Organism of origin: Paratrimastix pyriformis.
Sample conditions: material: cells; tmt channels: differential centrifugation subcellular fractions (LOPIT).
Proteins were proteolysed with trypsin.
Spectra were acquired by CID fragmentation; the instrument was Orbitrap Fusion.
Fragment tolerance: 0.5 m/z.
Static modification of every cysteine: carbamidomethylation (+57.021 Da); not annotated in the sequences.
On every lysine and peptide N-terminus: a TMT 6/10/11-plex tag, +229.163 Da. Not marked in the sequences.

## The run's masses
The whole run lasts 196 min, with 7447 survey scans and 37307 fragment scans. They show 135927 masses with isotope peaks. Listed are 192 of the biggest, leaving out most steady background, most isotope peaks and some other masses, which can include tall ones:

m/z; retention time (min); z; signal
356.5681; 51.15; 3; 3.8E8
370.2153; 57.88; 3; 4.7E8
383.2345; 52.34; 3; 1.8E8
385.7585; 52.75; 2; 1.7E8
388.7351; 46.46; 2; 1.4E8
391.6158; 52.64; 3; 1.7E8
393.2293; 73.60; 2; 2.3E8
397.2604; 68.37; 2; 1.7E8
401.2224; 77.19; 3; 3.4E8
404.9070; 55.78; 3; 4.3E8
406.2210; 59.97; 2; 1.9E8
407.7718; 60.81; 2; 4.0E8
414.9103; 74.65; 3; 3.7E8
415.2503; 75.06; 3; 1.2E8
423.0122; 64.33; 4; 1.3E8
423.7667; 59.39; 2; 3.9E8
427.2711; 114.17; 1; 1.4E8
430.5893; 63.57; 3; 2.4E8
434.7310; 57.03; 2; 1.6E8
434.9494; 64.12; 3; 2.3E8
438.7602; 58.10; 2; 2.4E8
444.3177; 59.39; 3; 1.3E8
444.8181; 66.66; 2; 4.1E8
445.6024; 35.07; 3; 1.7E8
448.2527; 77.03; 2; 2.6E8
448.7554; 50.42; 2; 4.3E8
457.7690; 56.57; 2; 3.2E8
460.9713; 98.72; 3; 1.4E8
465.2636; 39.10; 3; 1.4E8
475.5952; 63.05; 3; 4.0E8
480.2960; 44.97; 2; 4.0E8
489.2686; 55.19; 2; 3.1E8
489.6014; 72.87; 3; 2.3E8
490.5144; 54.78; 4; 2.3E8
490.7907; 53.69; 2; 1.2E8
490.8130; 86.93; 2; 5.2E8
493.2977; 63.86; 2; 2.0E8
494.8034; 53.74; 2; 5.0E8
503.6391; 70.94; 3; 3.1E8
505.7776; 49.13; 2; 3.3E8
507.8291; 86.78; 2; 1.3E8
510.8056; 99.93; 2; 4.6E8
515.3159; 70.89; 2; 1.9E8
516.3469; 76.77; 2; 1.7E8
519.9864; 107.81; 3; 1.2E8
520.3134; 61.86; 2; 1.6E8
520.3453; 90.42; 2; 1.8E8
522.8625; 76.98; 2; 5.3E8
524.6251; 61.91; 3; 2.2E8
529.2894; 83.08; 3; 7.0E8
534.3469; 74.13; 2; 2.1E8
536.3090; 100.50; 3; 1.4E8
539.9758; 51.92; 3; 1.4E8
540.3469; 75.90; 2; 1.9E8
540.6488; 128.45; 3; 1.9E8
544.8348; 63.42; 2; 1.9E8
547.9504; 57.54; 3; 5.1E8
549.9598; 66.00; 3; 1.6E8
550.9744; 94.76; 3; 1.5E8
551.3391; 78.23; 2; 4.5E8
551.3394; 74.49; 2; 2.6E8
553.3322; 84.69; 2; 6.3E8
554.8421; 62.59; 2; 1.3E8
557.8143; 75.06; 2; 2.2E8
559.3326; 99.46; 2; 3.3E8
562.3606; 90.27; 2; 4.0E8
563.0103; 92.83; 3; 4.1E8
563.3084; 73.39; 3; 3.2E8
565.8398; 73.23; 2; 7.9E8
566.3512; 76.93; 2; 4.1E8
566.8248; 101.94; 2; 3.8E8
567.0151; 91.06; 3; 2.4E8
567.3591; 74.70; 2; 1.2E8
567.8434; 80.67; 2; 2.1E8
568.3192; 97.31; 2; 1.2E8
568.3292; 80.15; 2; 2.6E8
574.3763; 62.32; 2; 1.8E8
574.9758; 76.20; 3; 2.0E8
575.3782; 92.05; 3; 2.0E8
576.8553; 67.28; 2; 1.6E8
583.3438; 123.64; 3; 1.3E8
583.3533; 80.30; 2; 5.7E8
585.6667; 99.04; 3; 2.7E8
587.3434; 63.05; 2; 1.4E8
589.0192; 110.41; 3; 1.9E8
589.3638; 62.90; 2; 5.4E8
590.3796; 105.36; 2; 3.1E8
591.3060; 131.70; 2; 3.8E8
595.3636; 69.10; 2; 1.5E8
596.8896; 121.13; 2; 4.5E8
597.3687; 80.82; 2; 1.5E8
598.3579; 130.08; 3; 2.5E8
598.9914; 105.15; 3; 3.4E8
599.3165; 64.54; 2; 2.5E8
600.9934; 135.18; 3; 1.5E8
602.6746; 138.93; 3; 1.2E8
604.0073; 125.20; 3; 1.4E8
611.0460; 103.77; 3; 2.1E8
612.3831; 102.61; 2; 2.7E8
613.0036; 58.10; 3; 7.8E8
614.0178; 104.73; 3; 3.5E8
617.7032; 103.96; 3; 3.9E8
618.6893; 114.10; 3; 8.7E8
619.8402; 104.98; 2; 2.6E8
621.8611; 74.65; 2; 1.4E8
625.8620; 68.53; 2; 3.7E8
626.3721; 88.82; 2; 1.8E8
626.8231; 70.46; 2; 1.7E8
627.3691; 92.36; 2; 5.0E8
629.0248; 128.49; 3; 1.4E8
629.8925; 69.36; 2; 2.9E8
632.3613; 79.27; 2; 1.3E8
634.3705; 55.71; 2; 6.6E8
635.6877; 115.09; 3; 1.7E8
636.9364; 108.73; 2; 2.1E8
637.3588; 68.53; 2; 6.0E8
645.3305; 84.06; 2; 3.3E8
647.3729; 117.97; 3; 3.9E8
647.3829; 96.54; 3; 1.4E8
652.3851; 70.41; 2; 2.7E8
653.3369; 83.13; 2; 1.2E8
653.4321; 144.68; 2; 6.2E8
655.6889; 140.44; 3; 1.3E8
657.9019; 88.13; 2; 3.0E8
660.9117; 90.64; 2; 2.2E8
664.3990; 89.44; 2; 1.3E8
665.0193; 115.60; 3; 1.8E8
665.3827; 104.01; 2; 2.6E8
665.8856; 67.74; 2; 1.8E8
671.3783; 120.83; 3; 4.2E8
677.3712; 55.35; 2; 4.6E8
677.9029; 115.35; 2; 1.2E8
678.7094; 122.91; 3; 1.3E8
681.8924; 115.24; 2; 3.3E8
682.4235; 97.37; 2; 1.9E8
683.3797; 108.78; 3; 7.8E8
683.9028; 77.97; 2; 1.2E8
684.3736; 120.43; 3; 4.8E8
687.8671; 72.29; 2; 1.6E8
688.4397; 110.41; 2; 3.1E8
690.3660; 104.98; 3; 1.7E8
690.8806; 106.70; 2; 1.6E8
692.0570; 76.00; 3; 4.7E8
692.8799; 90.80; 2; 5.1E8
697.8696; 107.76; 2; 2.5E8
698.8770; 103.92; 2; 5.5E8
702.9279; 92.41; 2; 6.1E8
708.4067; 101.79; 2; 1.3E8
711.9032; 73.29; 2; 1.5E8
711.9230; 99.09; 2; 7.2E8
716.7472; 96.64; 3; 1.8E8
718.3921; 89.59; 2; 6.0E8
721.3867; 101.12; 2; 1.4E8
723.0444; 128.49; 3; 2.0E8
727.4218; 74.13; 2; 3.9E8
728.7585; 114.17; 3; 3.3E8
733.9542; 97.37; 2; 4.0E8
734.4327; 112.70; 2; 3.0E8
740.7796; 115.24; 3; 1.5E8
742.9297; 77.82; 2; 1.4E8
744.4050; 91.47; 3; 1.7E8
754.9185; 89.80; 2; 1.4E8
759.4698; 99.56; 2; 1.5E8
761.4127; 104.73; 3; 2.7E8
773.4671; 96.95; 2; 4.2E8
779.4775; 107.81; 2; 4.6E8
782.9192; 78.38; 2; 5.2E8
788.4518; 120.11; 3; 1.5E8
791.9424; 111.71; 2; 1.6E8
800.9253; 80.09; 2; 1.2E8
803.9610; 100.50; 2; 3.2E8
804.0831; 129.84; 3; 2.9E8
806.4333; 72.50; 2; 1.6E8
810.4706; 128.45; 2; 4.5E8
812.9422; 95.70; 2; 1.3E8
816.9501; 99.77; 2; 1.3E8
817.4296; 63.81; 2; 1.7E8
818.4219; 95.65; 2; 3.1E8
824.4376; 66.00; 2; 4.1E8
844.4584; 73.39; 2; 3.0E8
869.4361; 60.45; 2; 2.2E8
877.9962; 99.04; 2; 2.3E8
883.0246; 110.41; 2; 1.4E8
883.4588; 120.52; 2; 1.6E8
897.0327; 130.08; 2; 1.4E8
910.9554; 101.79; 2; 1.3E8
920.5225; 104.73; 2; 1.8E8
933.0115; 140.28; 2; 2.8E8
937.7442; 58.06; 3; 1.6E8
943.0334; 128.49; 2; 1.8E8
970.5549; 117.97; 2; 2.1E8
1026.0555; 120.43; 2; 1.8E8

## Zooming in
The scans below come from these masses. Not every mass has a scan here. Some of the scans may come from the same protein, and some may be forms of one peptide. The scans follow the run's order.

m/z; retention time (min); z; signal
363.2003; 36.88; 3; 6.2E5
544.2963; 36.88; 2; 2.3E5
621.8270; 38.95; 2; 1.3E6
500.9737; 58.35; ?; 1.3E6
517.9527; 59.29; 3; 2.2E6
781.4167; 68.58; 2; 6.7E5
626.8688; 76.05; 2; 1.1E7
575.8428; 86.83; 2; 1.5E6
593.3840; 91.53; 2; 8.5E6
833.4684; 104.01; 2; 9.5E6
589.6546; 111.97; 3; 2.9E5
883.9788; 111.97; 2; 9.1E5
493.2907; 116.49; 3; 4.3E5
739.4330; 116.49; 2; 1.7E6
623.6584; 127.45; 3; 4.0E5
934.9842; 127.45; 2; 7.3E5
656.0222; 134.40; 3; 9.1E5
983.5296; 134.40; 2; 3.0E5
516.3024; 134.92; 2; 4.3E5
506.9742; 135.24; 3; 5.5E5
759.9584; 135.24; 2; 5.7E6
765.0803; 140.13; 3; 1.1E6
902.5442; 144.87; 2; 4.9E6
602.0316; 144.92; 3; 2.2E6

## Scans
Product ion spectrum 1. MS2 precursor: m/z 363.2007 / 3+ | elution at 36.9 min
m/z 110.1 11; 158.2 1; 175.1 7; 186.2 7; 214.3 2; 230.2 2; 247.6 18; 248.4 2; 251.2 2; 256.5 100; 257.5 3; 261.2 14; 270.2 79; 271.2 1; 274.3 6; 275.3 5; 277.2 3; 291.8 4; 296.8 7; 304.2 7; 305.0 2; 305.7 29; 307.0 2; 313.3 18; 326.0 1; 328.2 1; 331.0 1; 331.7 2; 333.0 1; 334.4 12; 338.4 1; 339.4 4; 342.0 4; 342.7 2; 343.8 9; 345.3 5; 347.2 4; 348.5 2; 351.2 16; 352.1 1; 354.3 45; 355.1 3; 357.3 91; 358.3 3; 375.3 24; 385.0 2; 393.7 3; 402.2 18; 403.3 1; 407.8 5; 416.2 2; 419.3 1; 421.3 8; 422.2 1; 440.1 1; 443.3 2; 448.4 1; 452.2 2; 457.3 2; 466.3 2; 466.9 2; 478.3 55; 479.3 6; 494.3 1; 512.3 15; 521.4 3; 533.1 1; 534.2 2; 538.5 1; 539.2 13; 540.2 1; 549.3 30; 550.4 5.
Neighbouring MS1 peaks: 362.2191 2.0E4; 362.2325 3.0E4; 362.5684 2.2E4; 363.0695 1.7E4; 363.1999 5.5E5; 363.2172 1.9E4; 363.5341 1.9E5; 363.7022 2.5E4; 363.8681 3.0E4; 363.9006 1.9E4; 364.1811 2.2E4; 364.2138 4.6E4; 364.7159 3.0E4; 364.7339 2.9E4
Peak assignments: 175.1 y1 +R | 274.3 y2 +V | 421.3 y3 +F | 478.3 y4 +G | 549.3 y5 +A | 343.8 y6++ +H | 402.2 b2 +GD | 539.2 b3 +H | 270.2 b3++ | 305.7 b4++ +A | 334.4 b5++ +G | 407.8 b6++ +F | 521.4 b3-H2O | 357.3 precursor-H2O+++ | 110.1 H immonium | 422.2 y3 isotope | 479.3 y4 isotope | 540.2 b3 isotope | 550.4 y5 isotope
Matches: {"GDHAGFVR": "very strong"}
From: Glucose-6-phosphate 1-dehydrogenase (PAPYR_3263, A0ABQ8UN60)

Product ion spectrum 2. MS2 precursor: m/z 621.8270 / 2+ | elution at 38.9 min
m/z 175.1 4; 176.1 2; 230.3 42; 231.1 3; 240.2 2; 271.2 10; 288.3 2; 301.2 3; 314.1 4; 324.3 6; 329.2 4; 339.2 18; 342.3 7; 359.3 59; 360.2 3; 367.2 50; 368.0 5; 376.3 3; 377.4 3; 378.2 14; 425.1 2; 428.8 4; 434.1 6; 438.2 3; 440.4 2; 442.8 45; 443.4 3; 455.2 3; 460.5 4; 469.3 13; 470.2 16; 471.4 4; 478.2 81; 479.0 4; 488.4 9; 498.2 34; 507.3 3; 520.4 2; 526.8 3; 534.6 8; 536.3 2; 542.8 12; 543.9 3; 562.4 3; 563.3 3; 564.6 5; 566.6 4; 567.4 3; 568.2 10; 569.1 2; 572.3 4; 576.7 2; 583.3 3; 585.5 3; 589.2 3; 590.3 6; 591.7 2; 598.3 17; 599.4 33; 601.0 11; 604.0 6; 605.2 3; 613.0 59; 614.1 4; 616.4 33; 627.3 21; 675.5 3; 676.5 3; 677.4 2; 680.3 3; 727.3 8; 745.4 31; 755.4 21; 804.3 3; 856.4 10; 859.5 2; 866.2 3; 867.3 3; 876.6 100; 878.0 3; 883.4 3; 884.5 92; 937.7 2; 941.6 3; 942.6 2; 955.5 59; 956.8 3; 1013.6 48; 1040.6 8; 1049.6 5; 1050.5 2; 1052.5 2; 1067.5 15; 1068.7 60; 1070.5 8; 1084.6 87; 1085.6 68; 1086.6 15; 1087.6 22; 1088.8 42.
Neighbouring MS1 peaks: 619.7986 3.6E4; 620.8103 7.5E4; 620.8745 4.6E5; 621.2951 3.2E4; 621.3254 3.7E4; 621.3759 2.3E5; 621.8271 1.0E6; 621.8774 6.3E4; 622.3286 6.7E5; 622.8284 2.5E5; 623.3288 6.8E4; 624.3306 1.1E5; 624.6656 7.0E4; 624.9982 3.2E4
Peak assignments: 175.1 y1 +R | 288.3 y2 +L | 359.3 y3 +A | 563.3 y5 +GM(+15.99) | 876.6 y8 +TDP | 367.2 b1 +H | 583.3 b3 +TD | 884.5 b6 +PGM(+15.99) | 442.8 b6++ | 955.5 b7 +A | 1068.7 b8 +L | 271.2 y2-NH3 | 342.3 y3-NH3 | 859.5 y8-NH3 | 339.2 a1 | 440.4 a2 | 856.4 a6 | 1040.6 a8 | 613.0 precursor-H2O++ | 360.2 y3 isotope
Matches: {"HTDPGM(+15.99)ALR": "weak"}
From: Aminoacyl-histidine dipeptidase (PAPYR_5758, A0ABQ8UJG7), if the peptide is right

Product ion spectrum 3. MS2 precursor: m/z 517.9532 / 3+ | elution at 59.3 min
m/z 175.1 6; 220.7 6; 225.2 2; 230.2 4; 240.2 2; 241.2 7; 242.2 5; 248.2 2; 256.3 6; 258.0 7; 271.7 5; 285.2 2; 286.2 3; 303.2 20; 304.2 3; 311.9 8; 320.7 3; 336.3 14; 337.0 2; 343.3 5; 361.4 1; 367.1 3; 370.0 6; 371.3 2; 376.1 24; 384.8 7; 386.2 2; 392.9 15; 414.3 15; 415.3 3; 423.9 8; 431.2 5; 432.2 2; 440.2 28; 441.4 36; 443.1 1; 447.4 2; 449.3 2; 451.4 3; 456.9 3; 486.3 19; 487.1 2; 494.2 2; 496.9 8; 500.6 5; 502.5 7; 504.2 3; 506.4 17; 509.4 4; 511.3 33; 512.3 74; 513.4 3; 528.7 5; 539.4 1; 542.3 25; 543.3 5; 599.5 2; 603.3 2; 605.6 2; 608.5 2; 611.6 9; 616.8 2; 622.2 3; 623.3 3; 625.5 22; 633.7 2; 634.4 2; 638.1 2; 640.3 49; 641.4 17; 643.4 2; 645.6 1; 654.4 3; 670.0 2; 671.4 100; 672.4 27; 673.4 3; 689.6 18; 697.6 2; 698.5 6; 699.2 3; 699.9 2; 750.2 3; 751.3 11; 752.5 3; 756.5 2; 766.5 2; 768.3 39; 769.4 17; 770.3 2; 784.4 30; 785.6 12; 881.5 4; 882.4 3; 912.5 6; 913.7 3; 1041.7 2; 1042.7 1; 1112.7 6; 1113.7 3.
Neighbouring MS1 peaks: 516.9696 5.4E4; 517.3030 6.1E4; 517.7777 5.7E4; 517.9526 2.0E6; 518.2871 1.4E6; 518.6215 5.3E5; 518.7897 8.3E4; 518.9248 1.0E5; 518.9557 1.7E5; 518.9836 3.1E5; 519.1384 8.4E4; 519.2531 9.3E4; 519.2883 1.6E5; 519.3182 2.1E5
Peak assignments: 175.1 y1 +R | 303.2 y2 +Q | 440.2 y3 +H | 511.3 y4 +A | 640.3 y5 +E | 320.7 y5++ | 768.3 y6 +Q | 881.5 y7 +L | 441.4 y7++ | 343.3 b1 +L | 414.3 b2 +A | 542.3 b3 +Q | 671.4 b4 +E | 336.3 b4++ | 784.4 b5 +L | 392.9 b5++ | 912.5 b6 +Q | 1041.7 b7 +E | 1112.7 b8 +A | 625.5 b9++ +H | 689.6 b10++ +Q | 286.2 y2-NH3 | 311.9 y5-H2O++ | 751.3 y6-NH3 | 415.3 b2 isotope | 543.3 b3 isotope | 641.4 y5 isotope | 672.4 b4 isotope | 752.5 y6-NH3 isotope | 769.4 y6 isotope | 785.6 b5 isotope | 882.4 y7 isotope | 913.7 b6 isotope | 1042.7 b7 isotope | 1113.7 b8 isotope
Matches: {"LAQELQEAHQR": "very strong"}
From: RNA helicase (PAPYR_7785, A0ABQ8UFG0)

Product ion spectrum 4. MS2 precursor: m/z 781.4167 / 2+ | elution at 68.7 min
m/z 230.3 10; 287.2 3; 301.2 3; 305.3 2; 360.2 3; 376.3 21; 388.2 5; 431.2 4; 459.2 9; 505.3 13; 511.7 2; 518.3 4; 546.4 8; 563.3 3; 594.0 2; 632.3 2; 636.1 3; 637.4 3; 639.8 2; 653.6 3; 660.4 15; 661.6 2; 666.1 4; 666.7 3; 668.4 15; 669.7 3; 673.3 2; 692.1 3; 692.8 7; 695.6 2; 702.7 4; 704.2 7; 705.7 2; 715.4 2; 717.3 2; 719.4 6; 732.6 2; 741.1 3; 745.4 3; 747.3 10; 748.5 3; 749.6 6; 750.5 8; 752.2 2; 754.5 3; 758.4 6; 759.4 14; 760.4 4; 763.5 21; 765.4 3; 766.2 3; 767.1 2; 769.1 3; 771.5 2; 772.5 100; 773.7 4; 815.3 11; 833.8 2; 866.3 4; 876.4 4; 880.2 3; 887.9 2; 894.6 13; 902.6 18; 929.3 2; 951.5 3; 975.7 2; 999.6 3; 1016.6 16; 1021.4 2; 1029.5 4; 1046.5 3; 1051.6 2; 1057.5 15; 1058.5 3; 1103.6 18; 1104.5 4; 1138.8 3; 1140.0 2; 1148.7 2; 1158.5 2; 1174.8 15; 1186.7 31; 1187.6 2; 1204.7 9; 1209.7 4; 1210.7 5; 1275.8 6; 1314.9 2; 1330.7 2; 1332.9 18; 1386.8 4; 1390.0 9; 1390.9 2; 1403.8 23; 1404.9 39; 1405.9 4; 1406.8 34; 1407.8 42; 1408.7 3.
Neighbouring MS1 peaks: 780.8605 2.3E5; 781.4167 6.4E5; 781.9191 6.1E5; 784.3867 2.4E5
Peak assignments: 376.3 y1 +K | 505.3 y2 +E | 668.4 y3 +Y | 815.3 y4 +F | 902.6 y5 +S | 1016.6 y6 +N | 1103.6 y7 +S | 1174.8 y8 +A | 1275.8 y9 +T | 287.2 b1 +G | 388.2 b2 +T | 459.2 b3 +A | 546.4 b4 +S | 660.4 b5 +N | 747.3 b6 +S | 894.6 b7 +F | 1057.5 b8 +Y | 1186.7 b9 +E | 999.6 y6-NH3 | 360.2 a2 | 431.2 a3 | 518.3 a4 | 772.5 precursor-H2O++ | 661.6 b5 isotope | 1058.5 b8 isotope | 1104.5 y7 isotope | 1187.6 b9 isotope
Matches: {"GTASNSFYEK": "very strong"}
From: RNA helicase (PAPYR_7785, A0ABQ8UFG0)

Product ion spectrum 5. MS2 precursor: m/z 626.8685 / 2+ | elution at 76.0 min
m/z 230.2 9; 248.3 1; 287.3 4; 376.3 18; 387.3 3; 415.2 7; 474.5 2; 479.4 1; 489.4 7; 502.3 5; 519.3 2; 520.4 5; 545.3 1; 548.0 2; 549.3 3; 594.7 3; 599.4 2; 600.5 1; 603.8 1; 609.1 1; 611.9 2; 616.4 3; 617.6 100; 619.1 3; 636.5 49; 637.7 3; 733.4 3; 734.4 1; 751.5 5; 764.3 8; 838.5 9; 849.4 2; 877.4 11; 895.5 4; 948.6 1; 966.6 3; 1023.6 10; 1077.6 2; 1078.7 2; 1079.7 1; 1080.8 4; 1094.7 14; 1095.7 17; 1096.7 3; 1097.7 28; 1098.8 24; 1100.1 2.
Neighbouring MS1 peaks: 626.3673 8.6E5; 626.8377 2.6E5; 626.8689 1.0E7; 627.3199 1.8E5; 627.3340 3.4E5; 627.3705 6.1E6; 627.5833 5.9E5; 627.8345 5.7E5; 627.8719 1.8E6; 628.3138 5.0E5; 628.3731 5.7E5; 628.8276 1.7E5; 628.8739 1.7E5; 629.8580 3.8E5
Peak assignments: 376.3 y1 +K | 489.4 y2 +L | 636.5 y3 +F | 751.5 y4 +D | 838.5 y5 +S | 966.6 y6 +Q | 287.3 b1 +G | 415.2 b2 +Q | 502.3 b3 +S | 764.3 b5 +DF | 877.4 b6 +L | 733.4 y4-H2O | 387.3 a2 | 474.5 a3 | 617.6 precursor-H2O++
Matches: {"GQSDFLK": "very strong"}
From: DNA topoisomerase 1 (PAPYR_13459, A0ABQ8U2E5)

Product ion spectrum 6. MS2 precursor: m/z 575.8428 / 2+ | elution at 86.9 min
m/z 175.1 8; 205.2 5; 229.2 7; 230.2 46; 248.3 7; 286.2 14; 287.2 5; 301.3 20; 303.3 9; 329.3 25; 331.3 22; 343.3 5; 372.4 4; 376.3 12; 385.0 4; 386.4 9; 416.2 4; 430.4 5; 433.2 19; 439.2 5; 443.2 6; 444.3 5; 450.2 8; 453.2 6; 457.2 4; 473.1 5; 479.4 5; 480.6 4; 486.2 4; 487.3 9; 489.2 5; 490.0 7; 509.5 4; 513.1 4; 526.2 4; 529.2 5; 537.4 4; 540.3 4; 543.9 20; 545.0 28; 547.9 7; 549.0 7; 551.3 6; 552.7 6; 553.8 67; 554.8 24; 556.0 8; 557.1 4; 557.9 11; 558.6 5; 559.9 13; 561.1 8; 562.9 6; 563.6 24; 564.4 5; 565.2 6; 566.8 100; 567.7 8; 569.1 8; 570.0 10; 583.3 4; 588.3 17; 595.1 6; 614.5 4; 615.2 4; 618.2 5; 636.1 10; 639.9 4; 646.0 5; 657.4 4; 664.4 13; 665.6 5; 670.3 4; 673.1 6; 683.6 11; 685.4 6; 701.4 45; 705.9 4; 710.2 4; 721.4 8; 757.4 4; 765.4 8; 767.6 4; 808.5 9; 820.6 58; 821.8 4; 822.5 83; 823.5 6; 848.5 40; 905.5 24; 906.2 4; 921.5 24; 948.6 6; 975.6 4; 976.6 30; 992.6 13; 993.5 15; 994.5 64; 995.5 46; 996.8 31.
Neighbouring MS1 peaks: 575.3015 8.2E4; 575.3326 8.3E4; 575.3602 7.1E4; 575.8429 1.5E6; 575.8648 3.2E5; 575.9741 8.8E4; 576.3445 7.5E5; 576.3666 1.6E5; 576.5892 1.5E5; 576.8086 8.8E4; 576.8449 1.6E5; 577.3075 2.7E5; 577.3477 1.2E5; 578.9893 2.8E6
Peak assignments: 175.1 y1 +R | 303.3 y3 +GA | 450.2 y4 +F | 664.4 y6 +TI | 765.4 y7 +T | 822.5 y8 +G | 329.3 b1 +V | 386.4 b2 +G | 487.3 b3 +T | 588.3 b4 +T | 701.4 b5 +I | 848.5 b6 +F | 905.5 b7 +G | 976.6 b8 +A | 229.2 y2-NH3 | 286.2 y3-NH3 | 433.2 y4-NH3 | 683.6 b5-H2O | 301.3 a1 | 566.8 precursor-H2O++ | 823.5 y8 isotope
Matches: {"VGTTIFGAR": "very strong"}
From: Pyridoxal phosphate homeostasis protein (PAPYR_2488, A0ABQ8URF6)

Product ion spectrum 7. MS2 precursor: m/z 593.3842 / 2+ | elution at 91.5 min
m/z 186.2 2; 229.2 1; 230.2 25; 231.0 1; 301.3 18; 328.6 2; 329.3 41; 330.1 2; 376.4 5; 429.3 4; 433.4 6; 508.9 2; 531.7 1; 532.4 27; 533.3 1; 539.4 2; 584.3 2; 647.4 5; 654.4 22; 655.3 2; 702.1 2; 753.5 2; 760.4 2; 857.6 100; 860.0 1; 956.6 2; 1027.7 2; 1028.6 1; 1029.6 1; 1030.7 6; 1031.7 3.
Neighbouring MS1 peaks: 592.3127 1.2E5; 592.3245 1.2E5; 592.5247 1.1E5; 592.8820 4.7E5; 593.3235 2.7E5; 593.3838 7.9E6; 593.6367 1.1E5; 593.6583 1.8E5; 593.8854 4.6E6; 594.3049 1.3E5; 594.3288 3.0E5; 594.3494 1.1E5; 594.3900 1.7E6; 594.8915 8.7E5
Peak assignments: 376.4 y1 +K | 433.4 y2 +G | 532.4 y3 +V | 647.4 y4 +D | 857.6 y6 +PL | 429.3 y6++ | 329.3 b1 +V | 539.4 b3 +PL | 654.4 b4 +D | 753.5 b5 +V | 301.3 a1 | 584.3 precursor-H2O++ | 533.3 y3 isotope | 655.3 b4 isotope
Matches: {"VPLDVGK": "very strong"}
From: DNA-directed RNA polymerase (PAPYR_13496, A0ABQ8U6H2)

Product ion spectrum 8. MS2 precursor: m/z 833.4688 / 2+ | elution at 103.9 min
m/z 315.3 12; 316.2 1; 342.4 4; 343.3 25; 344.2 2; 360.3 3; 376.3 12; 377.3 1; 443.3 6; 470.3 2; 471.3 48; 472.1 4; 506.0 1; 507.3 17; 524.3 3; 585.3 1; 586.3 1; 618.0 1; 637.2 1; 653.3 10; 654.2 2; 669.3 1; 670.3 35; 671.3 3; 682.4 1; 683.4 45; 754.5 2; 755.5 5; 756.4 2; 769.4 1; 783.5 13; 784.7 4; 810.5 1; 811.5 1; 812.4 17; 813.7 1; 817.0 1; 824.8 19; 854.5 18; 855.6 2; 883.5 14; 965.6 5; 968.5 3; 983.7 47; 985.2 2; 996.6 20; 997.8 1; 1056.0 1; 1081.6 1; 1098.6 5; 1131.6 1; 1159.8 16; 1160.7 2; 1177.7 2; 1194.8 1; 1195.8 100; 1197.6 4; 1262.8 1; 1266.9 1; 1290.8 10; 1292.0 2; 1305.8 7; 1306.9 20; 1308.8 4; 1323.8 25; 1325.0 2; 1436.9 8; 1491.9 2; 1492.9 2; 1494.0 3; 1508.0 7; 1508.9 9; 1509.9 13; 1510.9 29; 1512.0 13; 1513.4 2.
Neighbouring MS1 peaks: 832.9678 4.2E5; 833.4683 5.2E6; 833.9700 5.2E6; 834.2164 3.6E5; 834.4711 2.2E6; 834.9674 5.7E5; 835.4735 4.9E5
Peak assignments: 376.3 y1 +K | 507.3 y2 +M | 670.3 y3 +Y | 783.5 y4 +I | 854.5 y5 +A | 983.7 y6 +E | 1098.6 y7 +D | 1195.8 y8 +P | 1323.8 y9 +Q | 343.3 b1 +I | 471.3 b2 +Q | 683.4 b4 +PD | 812.4 b5 +E | 883.5 b6 +A | 996.6 b7 +I | 1159.8 b8 +Y | 1290.8 b9 +M | 965.6 y6-H2O | 1305.8 y9-H2O | 315.3 a1 | 443.3 a2 | 968.5 a7 | 653.3 y3-NH3 or y9-H2O++ | 824.8 precursor-H2O++ | 377.3 y1 isotope | 671.3 y3 isotope | 855.6 y5 isotope | 997.8 b7 isotope | 1160.7 b8 isotope | 1292.0 b9 isotope | 1325.0 y9 isotope
Matches: {"IQPDEAIYMK": "very strong"}
From: Glucose-6-phosphate 1-dehydrogenase (PAPYR_3263, A0ABQ8UN60)

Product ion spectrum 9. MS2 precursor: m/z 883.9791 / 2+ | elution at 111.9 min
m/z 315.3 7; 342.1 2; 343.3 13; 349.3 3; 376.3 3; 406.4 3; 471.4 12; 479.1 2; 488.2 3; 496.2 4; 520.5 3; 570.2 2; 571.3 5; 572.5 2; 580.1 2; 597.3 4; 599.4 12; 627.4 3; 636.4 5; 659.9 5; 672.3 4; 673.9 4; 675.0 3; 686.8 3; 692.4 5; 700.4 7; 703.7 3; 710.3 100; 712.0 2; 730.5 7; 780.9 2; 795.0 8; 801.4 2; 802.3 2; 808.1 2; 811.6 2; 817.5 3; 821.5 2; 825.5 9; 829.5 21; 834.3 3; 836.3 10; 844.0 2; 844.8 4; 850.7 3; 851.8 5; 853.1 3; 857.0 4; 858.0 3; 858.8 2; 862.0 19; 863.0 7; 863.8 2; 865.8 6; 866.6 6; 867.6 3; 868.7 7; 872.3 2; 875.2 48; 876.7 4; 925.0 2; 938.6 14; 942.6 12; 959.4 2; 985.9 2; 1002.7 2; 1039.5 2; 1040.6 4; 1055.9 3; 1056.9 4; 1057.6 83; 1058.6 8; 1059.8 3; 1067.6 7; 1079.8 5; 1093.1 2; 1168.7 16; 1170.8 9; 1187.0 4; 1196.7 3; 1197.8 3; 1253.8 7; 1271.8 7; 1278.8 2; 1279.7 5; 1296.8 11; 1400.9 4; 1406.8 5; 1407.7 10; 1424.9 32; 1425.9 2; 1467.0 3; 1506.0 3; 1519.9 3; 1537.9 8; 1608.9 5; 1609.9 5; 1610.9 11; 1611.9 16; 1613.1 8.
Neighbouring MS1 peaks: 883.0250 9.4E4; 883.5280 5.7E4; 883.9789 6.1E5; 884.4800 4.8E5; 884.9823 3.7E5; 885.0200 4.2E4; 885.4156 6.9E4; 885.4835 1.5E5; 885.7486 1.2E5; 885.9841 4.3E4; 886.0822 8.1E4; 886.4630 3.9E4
Peak assignments: 349.3 y3 +SSR | 597.3 y5 +TF | 710.3 y6 +L | 825.5 y7 +D | 938.6 y8 +L | 1067.6 y9 +E | 1168.7 y10 +T | 1296.8 y11 +Q | 1424.9 y12 +Q | 343.3 b1 +I | 471.4 b2 +Q | 599.4 b3 +Q | 700.4 b4 +T | 829.5 b5 +E | 942.6 b6 +L | 1057.6 b7 +D | 1170.8 b8 +L | 1271.8 b9 +T | 1506.0 b11 +FS | 692.4 y6-H2O | 1278.8 y11-H2O | 1279.7 y11-NH3 | 1406.8 y12-H2O | 1407.7 y12-NH3 | 1040.6 b7-NH3 | 1253.8 b9-H2O | 315.3 a1 | 801.4 a5 | 875.2 precursor-H2O++ | 1058.6 b7 isotope | 1425.9 y12 isotope
Matches: {"IQQTELDLTFSSR": "very strong"}
From: Glucose-6-phosphate 1-dehydrogenase (PAPYR_3263, A0ABQ8UN60)

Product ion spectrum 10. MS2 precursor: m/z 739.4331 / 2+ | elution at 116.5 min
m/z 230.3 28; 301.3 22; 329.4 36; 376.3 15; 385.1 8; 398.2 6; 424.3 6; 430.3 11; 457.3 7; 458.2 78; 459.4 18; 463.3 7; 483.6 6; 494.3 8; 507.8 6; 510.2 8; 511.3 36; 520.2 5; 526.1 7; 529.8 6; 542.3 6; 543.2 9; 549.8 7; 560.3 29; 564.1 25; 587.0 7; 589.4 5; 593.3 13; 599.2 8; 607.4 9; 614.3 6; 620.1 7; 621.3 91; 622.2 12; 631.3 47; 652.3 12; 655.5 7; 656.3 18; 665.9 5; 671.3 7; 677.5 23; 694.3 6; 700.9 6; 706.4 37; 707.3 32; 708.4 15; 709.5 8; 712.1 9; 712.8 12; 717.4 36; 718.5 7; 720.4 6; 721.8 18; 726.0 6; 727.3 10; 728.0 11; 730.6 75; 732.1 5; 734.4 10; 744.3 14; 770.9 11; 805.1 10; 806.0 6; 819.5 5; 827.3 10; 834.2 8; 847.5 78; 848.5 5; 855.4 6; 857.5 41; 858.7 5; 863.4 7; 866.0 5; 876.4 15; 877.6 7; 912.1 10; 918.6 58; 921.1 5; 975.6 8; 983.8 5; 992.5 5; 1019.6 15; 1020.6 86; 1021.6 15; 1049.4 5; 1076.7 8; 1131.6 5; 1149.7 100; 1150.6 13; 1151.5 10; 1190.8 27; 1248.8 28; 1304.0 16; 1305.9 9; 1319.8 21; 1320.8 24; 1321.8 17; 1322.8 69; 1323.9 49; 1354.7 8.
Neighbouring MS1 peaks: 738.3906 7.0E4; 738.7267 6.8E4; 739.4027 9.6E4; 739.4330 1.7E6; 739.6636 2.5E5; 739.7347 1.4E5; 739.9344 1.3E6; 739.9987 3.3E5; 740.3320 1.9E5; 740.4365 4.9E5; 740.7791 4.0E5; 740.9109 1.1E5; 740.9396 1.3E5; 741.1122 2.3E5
Peak assignments: 560.3 y5 | 631.3 y6 +A | 744.3 y7 +L | 857.5 y8 +L | 1020.6 y9 +Y | 511.3 y9++ | 1149.7 y10 +E | 329.4 b1 +V | 458.2 b2 +E | 621.3 b3 +Y | 734.4 b4 +L | 847.5 b5 +L | 918.6 b6 +A | 1019.6 b7 +T | 1076.7 b8 +G | 1190.8 b9 +N | 385.1 y3-NH3 | 542.3 y5-H2O | 614.3 y6-NH3 | 727.3 y7-NH3 | 1131.6 y10-H2O | 301.3 a1 | 430.3 a2 | 593.3 a3 | 706.4 a4 | 819.5 a5 | 730.6 precursor-H2O++ | 622.2 b3 isotope | 848.5 b5 isotope | 1021.6 y9 isotope | 1150.6 y10 isotope
Matches: {"VEYLLATGNLR": "very strong"}
From: DNA-directed RNA polymerase (PAPYR_13496, A0ABQ8U6H2)

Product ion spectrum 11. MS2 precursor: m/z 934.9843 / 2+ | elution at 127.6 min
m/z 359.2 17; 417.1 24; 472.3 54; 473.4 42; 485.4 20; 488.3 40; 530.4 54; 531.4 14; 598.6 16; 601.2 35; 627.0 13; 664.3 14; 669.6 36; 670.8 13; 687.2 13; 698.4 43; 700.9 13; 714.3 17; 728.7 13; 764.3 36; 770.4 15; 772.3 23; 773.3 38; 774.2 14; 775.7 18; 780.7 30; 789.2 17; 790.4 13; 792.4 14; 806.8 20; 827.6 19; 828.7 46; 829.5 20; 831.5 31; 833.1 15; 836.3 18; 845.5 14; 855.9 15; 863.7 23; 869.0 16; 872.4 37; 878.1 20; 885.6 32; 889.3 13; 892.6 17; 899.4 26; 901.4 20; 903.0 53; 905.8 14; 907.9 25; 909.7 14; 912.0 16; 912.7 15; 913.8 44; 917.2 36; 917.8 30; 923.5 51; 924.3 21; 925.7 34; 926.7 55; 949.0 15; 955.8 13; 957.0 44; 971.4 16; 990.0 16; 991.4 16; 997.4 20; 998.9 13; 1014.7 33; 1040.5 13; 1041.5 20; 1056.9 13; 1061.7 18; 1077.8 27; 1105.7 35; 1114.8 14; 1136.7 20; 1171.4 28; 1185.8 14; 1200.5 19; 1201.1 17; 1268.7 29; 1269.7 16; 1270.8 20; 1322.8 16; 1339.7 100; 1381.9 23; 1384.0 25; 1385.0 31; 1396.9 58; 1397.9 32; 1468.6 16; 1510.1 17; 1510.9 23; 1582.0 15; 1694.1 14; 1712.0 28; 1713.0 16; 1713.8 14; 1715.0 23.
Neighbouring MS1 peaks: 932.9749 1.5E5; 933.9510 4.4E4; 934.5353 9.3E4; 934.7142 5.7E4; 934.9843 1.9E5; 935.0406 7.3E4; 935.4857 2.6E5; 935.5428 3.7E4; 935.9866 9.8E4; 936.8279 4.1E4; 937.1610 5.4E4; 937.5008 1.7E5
Peak assignments: 530.4 y4 | 792.4 y6 +FD | 991.4 y8 +QA | 1105.7 y9 +N | 1268.7 y10 +Y | 1381.9 y11 +L | 1510.9 y12 +E | 359.2 b1 +E | 488.3 b2 +E | 601.2 b3 +L | 764.3 b4 +Y | 1077.8 b7 +NQA | 1339.7 b9 +FD | 1468.6 b10 +E | 925.7 precursor-H2O++ | 531.4 y4 isotope | 1269.7 y10 isotope
Matches: {"EELYNQAFDEIIR": "very strong"}
From: RNA helicase (PAPYR_7785, A0ABQ8UFG0)

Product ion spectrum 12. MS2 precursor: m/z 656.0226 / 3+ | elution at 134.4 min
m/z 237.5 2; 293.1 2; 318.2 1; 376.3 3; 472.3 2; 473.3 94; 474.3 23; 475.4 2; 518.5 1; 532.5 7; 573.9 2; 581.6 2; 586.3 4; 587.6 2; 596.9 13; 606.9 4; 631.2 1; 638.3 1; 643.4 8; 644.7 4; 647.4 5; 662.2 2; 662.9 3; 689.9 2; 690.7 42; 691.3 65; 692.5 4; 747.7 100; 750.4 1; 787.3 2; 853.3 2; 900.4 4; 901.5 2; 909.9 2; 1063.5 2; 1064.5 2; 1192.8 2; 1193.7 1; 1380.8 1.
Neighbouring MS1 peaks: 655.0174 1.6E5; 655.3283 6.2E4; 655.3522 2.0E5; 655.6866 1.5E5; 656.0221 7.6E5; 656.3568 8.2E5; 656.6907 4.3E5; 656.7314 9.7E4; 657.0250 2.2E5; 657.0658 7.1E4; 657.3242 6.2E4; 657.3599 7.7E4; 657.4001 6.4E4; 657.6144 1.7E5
Peak assignments: 376.3 y1 +K | 473.3 y2 +P | 586.3 y3 +L | 643.4 y4 +G | 900.4 b5 | 1063.5 b6 +Y | 532.5 b6++ | 596.9 b7++ +E | 662.2 b8++ +M | 691.3 b9++ +G | 747.7 b10++ +L | 587.6 b7-H2O++ | 474.3 y2 isotope | 901.5 b5 isotope
Matches: {"NWQELYEMGLPK": "very strong"}
From: RNA helicase (PAPYR_7785, A0ABQ8UFG0)

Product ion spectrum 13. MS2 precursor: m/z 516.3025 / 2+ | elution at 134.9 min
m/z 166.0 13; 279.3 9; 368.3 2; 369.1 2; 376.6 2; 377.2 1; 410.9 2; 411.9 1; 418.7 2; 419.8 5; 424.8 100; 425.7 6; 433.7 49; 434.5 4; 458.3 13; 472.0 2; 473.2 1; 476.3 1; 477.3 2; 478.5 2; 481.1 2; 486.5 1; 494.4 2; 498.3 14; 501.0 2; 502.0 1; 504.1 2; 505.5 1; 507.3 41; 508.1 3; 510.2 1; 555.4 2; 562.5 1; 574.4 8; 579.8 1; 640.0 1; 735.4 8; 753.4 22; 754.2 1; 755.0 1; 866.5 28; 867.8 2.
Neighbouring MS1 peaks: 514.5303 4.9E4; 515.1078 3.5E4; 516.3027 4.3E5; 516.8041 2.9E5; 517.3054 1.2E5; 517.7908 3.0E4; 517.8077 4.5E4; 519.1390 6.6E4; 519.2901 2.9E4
Peak assignments: 166.0 y1 +F | 279.3 y2 +L | 574.4 y5 +PPT | 458.3 b2 +VE | 555.4 b3 +P | 753.4 b5 +PT | 866.5 b6 +L | 735.4 b5-H2O | 507.3 precursor-H2O++ | 754.2 b5 isotope
Matches: {"VEPPTLF": "strong"}
From: DNA topoisomerase 1 (PAPYR_13459, A0ABQ8U2E5)

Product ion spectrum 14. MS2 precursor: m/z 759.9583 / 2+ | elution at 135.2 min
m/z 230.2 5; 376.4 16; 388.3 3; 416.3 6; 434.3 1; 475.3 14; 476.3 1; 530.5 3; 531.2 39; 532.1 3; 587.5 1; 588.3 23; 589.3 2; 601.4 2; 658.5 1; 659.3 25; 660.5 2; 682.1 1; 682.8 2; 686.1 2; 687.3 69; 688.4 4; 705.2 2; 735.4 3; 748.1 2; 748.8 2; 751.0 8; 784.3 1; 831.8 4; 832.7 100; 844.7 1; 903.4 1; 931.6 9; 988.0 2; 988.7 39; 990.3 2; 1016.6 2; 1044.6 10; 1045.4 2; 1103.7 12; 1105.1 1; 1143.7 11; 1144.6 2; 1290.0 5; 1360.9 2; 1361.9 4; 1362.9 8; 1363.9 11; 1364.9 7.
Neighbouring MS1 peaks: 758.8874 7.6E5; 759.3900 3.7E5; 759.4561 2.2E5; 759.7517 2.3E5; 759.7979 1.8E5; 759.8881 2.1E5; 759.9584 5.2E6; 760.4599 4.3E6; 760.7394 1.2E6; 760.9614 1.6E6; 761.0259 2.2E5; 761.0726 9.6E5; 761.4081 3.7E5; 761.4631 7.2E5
Peak assignments: 376.4 y1 +K | 475.3 y2 +V | 735.4 y4 +FI | 832.7 y5 +P | 988.7 y7 +GV | 1103.7 y8 +D | 416.3 b1 +W | 531.2 b2 +D | 687.3 b4 +GV | 1044.6 b7 +PFI | 1143.7 b8 +V | 388.3 a1 | 659.3 a4 | 588.3 b3 or y3 | 931.6 y6 or b6 | 751.0 precursor-H2O++ | 476.3 y2 isotope | 532.1 b2 isotope | 688.4 b4 isotope | 1144.6 b8 isotope
Matches: {"WDGVPFIVK": "very strong"}
From: Glucose-6-phosphate 1-dehydrogenase (PAPYR_3263, A0ABQ8UN60)

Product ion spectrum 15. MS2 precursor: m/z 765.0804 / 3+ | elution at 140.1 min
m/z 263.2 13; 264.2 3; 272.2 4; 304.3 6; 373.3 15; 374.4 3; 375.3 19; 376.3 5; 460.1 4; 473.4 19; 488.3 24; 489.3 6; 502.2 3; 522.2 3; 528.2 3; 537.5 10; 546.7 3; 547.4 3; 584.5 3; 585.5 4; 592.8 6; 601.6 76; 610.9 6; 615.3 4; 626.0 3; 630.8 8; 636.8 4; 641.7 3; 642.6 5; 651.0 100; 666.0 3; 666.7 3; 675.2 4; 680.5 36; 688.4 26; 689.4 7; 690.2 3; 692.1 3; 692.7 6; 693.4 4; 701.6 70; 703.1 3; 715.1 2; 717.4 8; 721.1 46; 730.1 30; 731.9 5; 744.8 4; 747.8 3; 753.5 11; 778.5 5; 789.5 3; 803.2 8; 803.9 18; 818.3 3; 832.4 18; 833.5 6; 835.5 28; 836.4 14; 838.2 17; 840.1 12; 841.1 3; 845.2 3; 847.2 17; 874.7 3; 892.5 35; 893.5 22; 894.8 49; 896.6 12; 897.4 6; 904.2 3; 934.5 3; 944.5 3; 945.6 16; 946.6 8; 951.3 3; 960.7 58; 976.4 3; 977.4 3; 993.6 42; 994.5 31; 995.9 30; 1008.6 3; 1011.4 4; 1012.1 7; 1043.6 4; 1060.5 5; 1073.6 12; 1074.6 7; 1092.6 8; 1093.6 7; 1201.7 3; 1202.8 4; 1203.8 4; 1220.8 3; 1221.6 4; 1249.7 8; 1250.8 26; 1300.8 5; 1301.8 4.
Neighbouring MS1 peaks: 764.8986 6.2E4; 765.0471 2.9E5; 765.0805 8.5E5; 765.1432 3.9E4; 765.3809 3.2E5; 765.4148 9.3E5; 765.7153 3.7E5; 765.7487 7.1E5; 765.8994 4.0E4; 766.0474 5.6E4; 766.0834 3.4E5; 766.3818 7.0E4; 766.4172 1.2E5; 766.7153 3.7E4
Peak assignments: 304.3 y2 +ER | 375.3 y3 +A | 488.3 y4 +I | 688.4 y6 +SI | 835.5 y7 +F | 892.5 y8 +G | 993.6 y9 +T | 1092.6 y10 +V | 1220.8 y11 +Q | 610.9 y11++ | 717.4 b5 | 832.4 b6 +D | 945.6 b7 +L | 473.4 b7++ | 1073.6 b8 +Q | 537.5 b8++ | 1201.7 b9 +Q | 601.6 b9++ | 1300.8 b10 +V | 651.0 b10++ | 701.6 b11++ +T | 730.1 b12++ +G | 803.9 b13++ +F | 847.2 b14++ +S | 995.9 b17++ +IIA | 721.1 b12-H2O++ | 838.2 b14-H2O++ | 894.8 b15-H2O++ | 376.3 y3 isotope | 489.3 y4 isotope | 833.5 b6 isotope | 836.4 y7 isotope | 893.5 y8 isotope | 946.6 b7 isotope | 994.5 y9 isotope | 1093.6 y10 isotope | 1301.8 b10 isotope
Matches: {"TESGLDLQQVTGFSIIAER": "very strong"}
From: DNA-directed RNA polymerase (PAPYR_13496, A0ABQ8U6H2)

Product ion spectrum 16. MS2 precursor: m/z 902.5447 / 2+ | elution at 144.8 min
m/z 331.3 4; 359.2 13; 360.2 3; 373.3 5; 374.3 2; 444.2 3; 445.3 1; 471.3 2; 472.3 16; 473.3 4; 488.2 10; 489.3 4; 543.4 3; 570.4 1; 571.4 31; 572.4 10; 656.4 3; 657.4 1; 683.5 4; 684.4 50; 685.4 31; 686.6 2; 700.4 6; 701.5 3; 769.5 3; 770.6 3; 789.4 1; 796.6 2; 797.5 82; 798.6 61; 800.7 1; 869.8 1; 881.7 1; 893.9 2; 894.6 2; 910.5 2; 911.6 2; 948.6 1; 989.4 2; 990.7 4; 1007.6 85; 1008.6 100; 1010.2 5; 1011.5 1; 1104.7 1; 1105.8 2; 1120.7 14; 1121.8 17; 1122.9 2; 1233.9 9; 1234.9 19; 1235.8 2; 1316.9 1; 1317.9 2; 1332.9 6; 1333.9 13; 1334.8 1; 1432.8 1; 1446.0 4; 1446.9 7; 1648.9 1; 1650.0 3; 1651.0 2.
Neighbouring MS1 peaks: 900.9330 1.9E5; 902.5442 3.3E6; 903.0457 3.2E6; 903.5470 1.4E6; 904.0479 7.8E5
Peak assignments: 373.3 y3 +VVR | 488.2 y4 +D | 700.4 y6 +PD | 910.5 y8 +PI | 1007.6 y9 +P | 1120.7 y10 +I | 1233.9 y11 +I | 1332.9 y12 +V | 1446.0 y13 +I | 359.2 b1 +E | 472.3 b2 +I | 571.4 b3 +V | 684.4 b4 +I | 797.5 b5 +I | 1316.9 b10 | 683.5 y6-NH3 | 989.4 y9-H2O | 990.7 y9-NH3 | 331.3 a1 | 444.2 a2 | 543.4 a3 | 656.4 a4 | 769.5 a5 | 360.2 b1 isotope | 374.3 y3 isotope | 473.3 b2 isotope | 489.3 y4 isotope | 572.4 b3 isotope | 701.5 y6 isotope
Matches: {"EIVIIPPIPDDVVR": "very strong"}
From: DNA topoisomerase 1 (PAPYR_13459, A0ABQ8U2E5)

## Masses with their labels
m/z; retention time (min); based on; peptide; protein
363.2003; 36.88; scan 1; GDHAGFVR; Glucose-6-phosphate 1-dehydrogenase (A0ABQ8UN60)
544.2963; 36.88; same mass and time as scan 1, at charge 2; GDHAGFVR; Glucose-6-phosphate 1-dehydrogenase (A0ABQ8UN60)
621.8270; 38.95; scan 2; HTDPGM(+15.99)ALR (only a guess); Aminoacyl-histidine dipeptidase (A0ABQ8UJG7), if the peptide is right
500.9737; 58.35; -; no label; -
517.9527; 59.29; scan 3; LAQELQEAHQR; RNA helicase (A0ABQ8UFG0)
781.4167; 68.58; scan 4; GTASNSFYEK; RNA helicase (A0ABQ8UFG0)
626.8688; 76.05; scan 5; GQSDFLK; DNA topoisomerase 1 (A0ABQ8U2E5)
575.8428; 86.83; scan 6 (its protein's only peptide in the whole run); VGTTIFGAR; Pyridoxal phosphate homeostasis protein (A0ABQ8URF6) (rests on one peptide)
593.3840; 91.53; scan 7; VPLDVGK; DNA-directed RNA polymerase (A0ABQ8U6H2)
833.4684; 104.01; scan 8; IQPDEAIYMK; Glucose-6-phosphate 1-dehydrogenase (A0ABQ8UN60)
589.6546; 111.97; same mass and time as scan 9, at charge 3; IQQTELDLTFSSR; Glucose-6-phosphate 1-dehydrogenase (A0ABQ8UN60)
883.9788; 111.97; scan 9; IQQTELDLTFSSR; Glucose-6-phosphate 1-dehydrogenase (A0ABQ8UN60)
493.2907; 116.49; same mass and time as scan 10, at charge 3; VEYLLATGNLR; DNA-directed RNA polymerase (A0ABQ8U6H2)
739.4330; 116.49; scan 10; VEYLLATGNLR; DNA-directed RNA polymerase (A0ABQ8U6H2)
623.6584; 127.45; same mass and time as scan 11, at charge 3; EELYNQAFDEIIR; RNA helicase (A0ABQ8UFG0)
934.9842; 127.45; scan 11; EELYNQAFDEIIR; RNA helicase (A0ABQ8UFG0)
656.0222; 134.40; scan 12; NWQELYEMGLPK; RNA helicase (A0ABQ8UFG0)
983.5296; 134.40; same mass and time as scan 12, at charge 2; NWQELYEMGLPK; RNA helicase (A0ABQ8UFG0)
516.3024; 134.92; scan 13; VEPPTLF; DNA topoisomerase 1 (A0ABQ8U2E5)
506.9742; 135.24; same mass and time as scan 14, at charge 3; WDGVPFIVK; Glucose-6-phosphate 1-dehydrogenase (A0ABQ8UN60)
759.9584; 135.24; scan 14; WDGVPFIVK; Glucose-6-phosphate 1-dehydrogenase (A0ABQ8UN60)
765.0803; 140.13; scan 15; TESGLDLQQVTGFSIIAER; DNA-directed RNA polymerase (A0ABQ8U6H2)
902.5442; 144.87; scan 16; EIVIIPPIPDDVVR; DNA topoisomerase 1 (A0ABQ8U2E5)
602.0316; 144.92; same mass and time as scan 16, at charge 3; EIVIIPPIPDDVVR; DNA topoisomerase 1 (A0ABQ8U2E5)

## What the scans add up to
- Scans 1, 8, 9 and 14: 4 peptides of Glucose-6-phosphate 1-dehydrogenase (PAPYR_3263, A0ABQ8UN60). These scans cover residues 903-911, 952-961, 973-985 and 1005-1012 of its 1077 residues.
- Scans 3, 4, 11 and 12: 4 peptides of RNA helicase (PAPYR_7785, A0ABQ8UFG0). These scans cover residues 80-90, 214-223, 461-472 and 1143-1155 of its 1278 residues.
- Scans 5, 13 and 16: 3 peptides of DNA topoisomerase 1 (PAPYR_13459, A0ABQ8U2E5). These scans cover residues 35-48, 201-207 and 283-289 of its 324 residues.
- Scans 7, 10 and 15: 3 peptides of DNA-directed RNA polymerase (PAPYR_13496, A0ABQ8U6H2). These scans cover residues 76-82 and 84-113 of its 151 residues.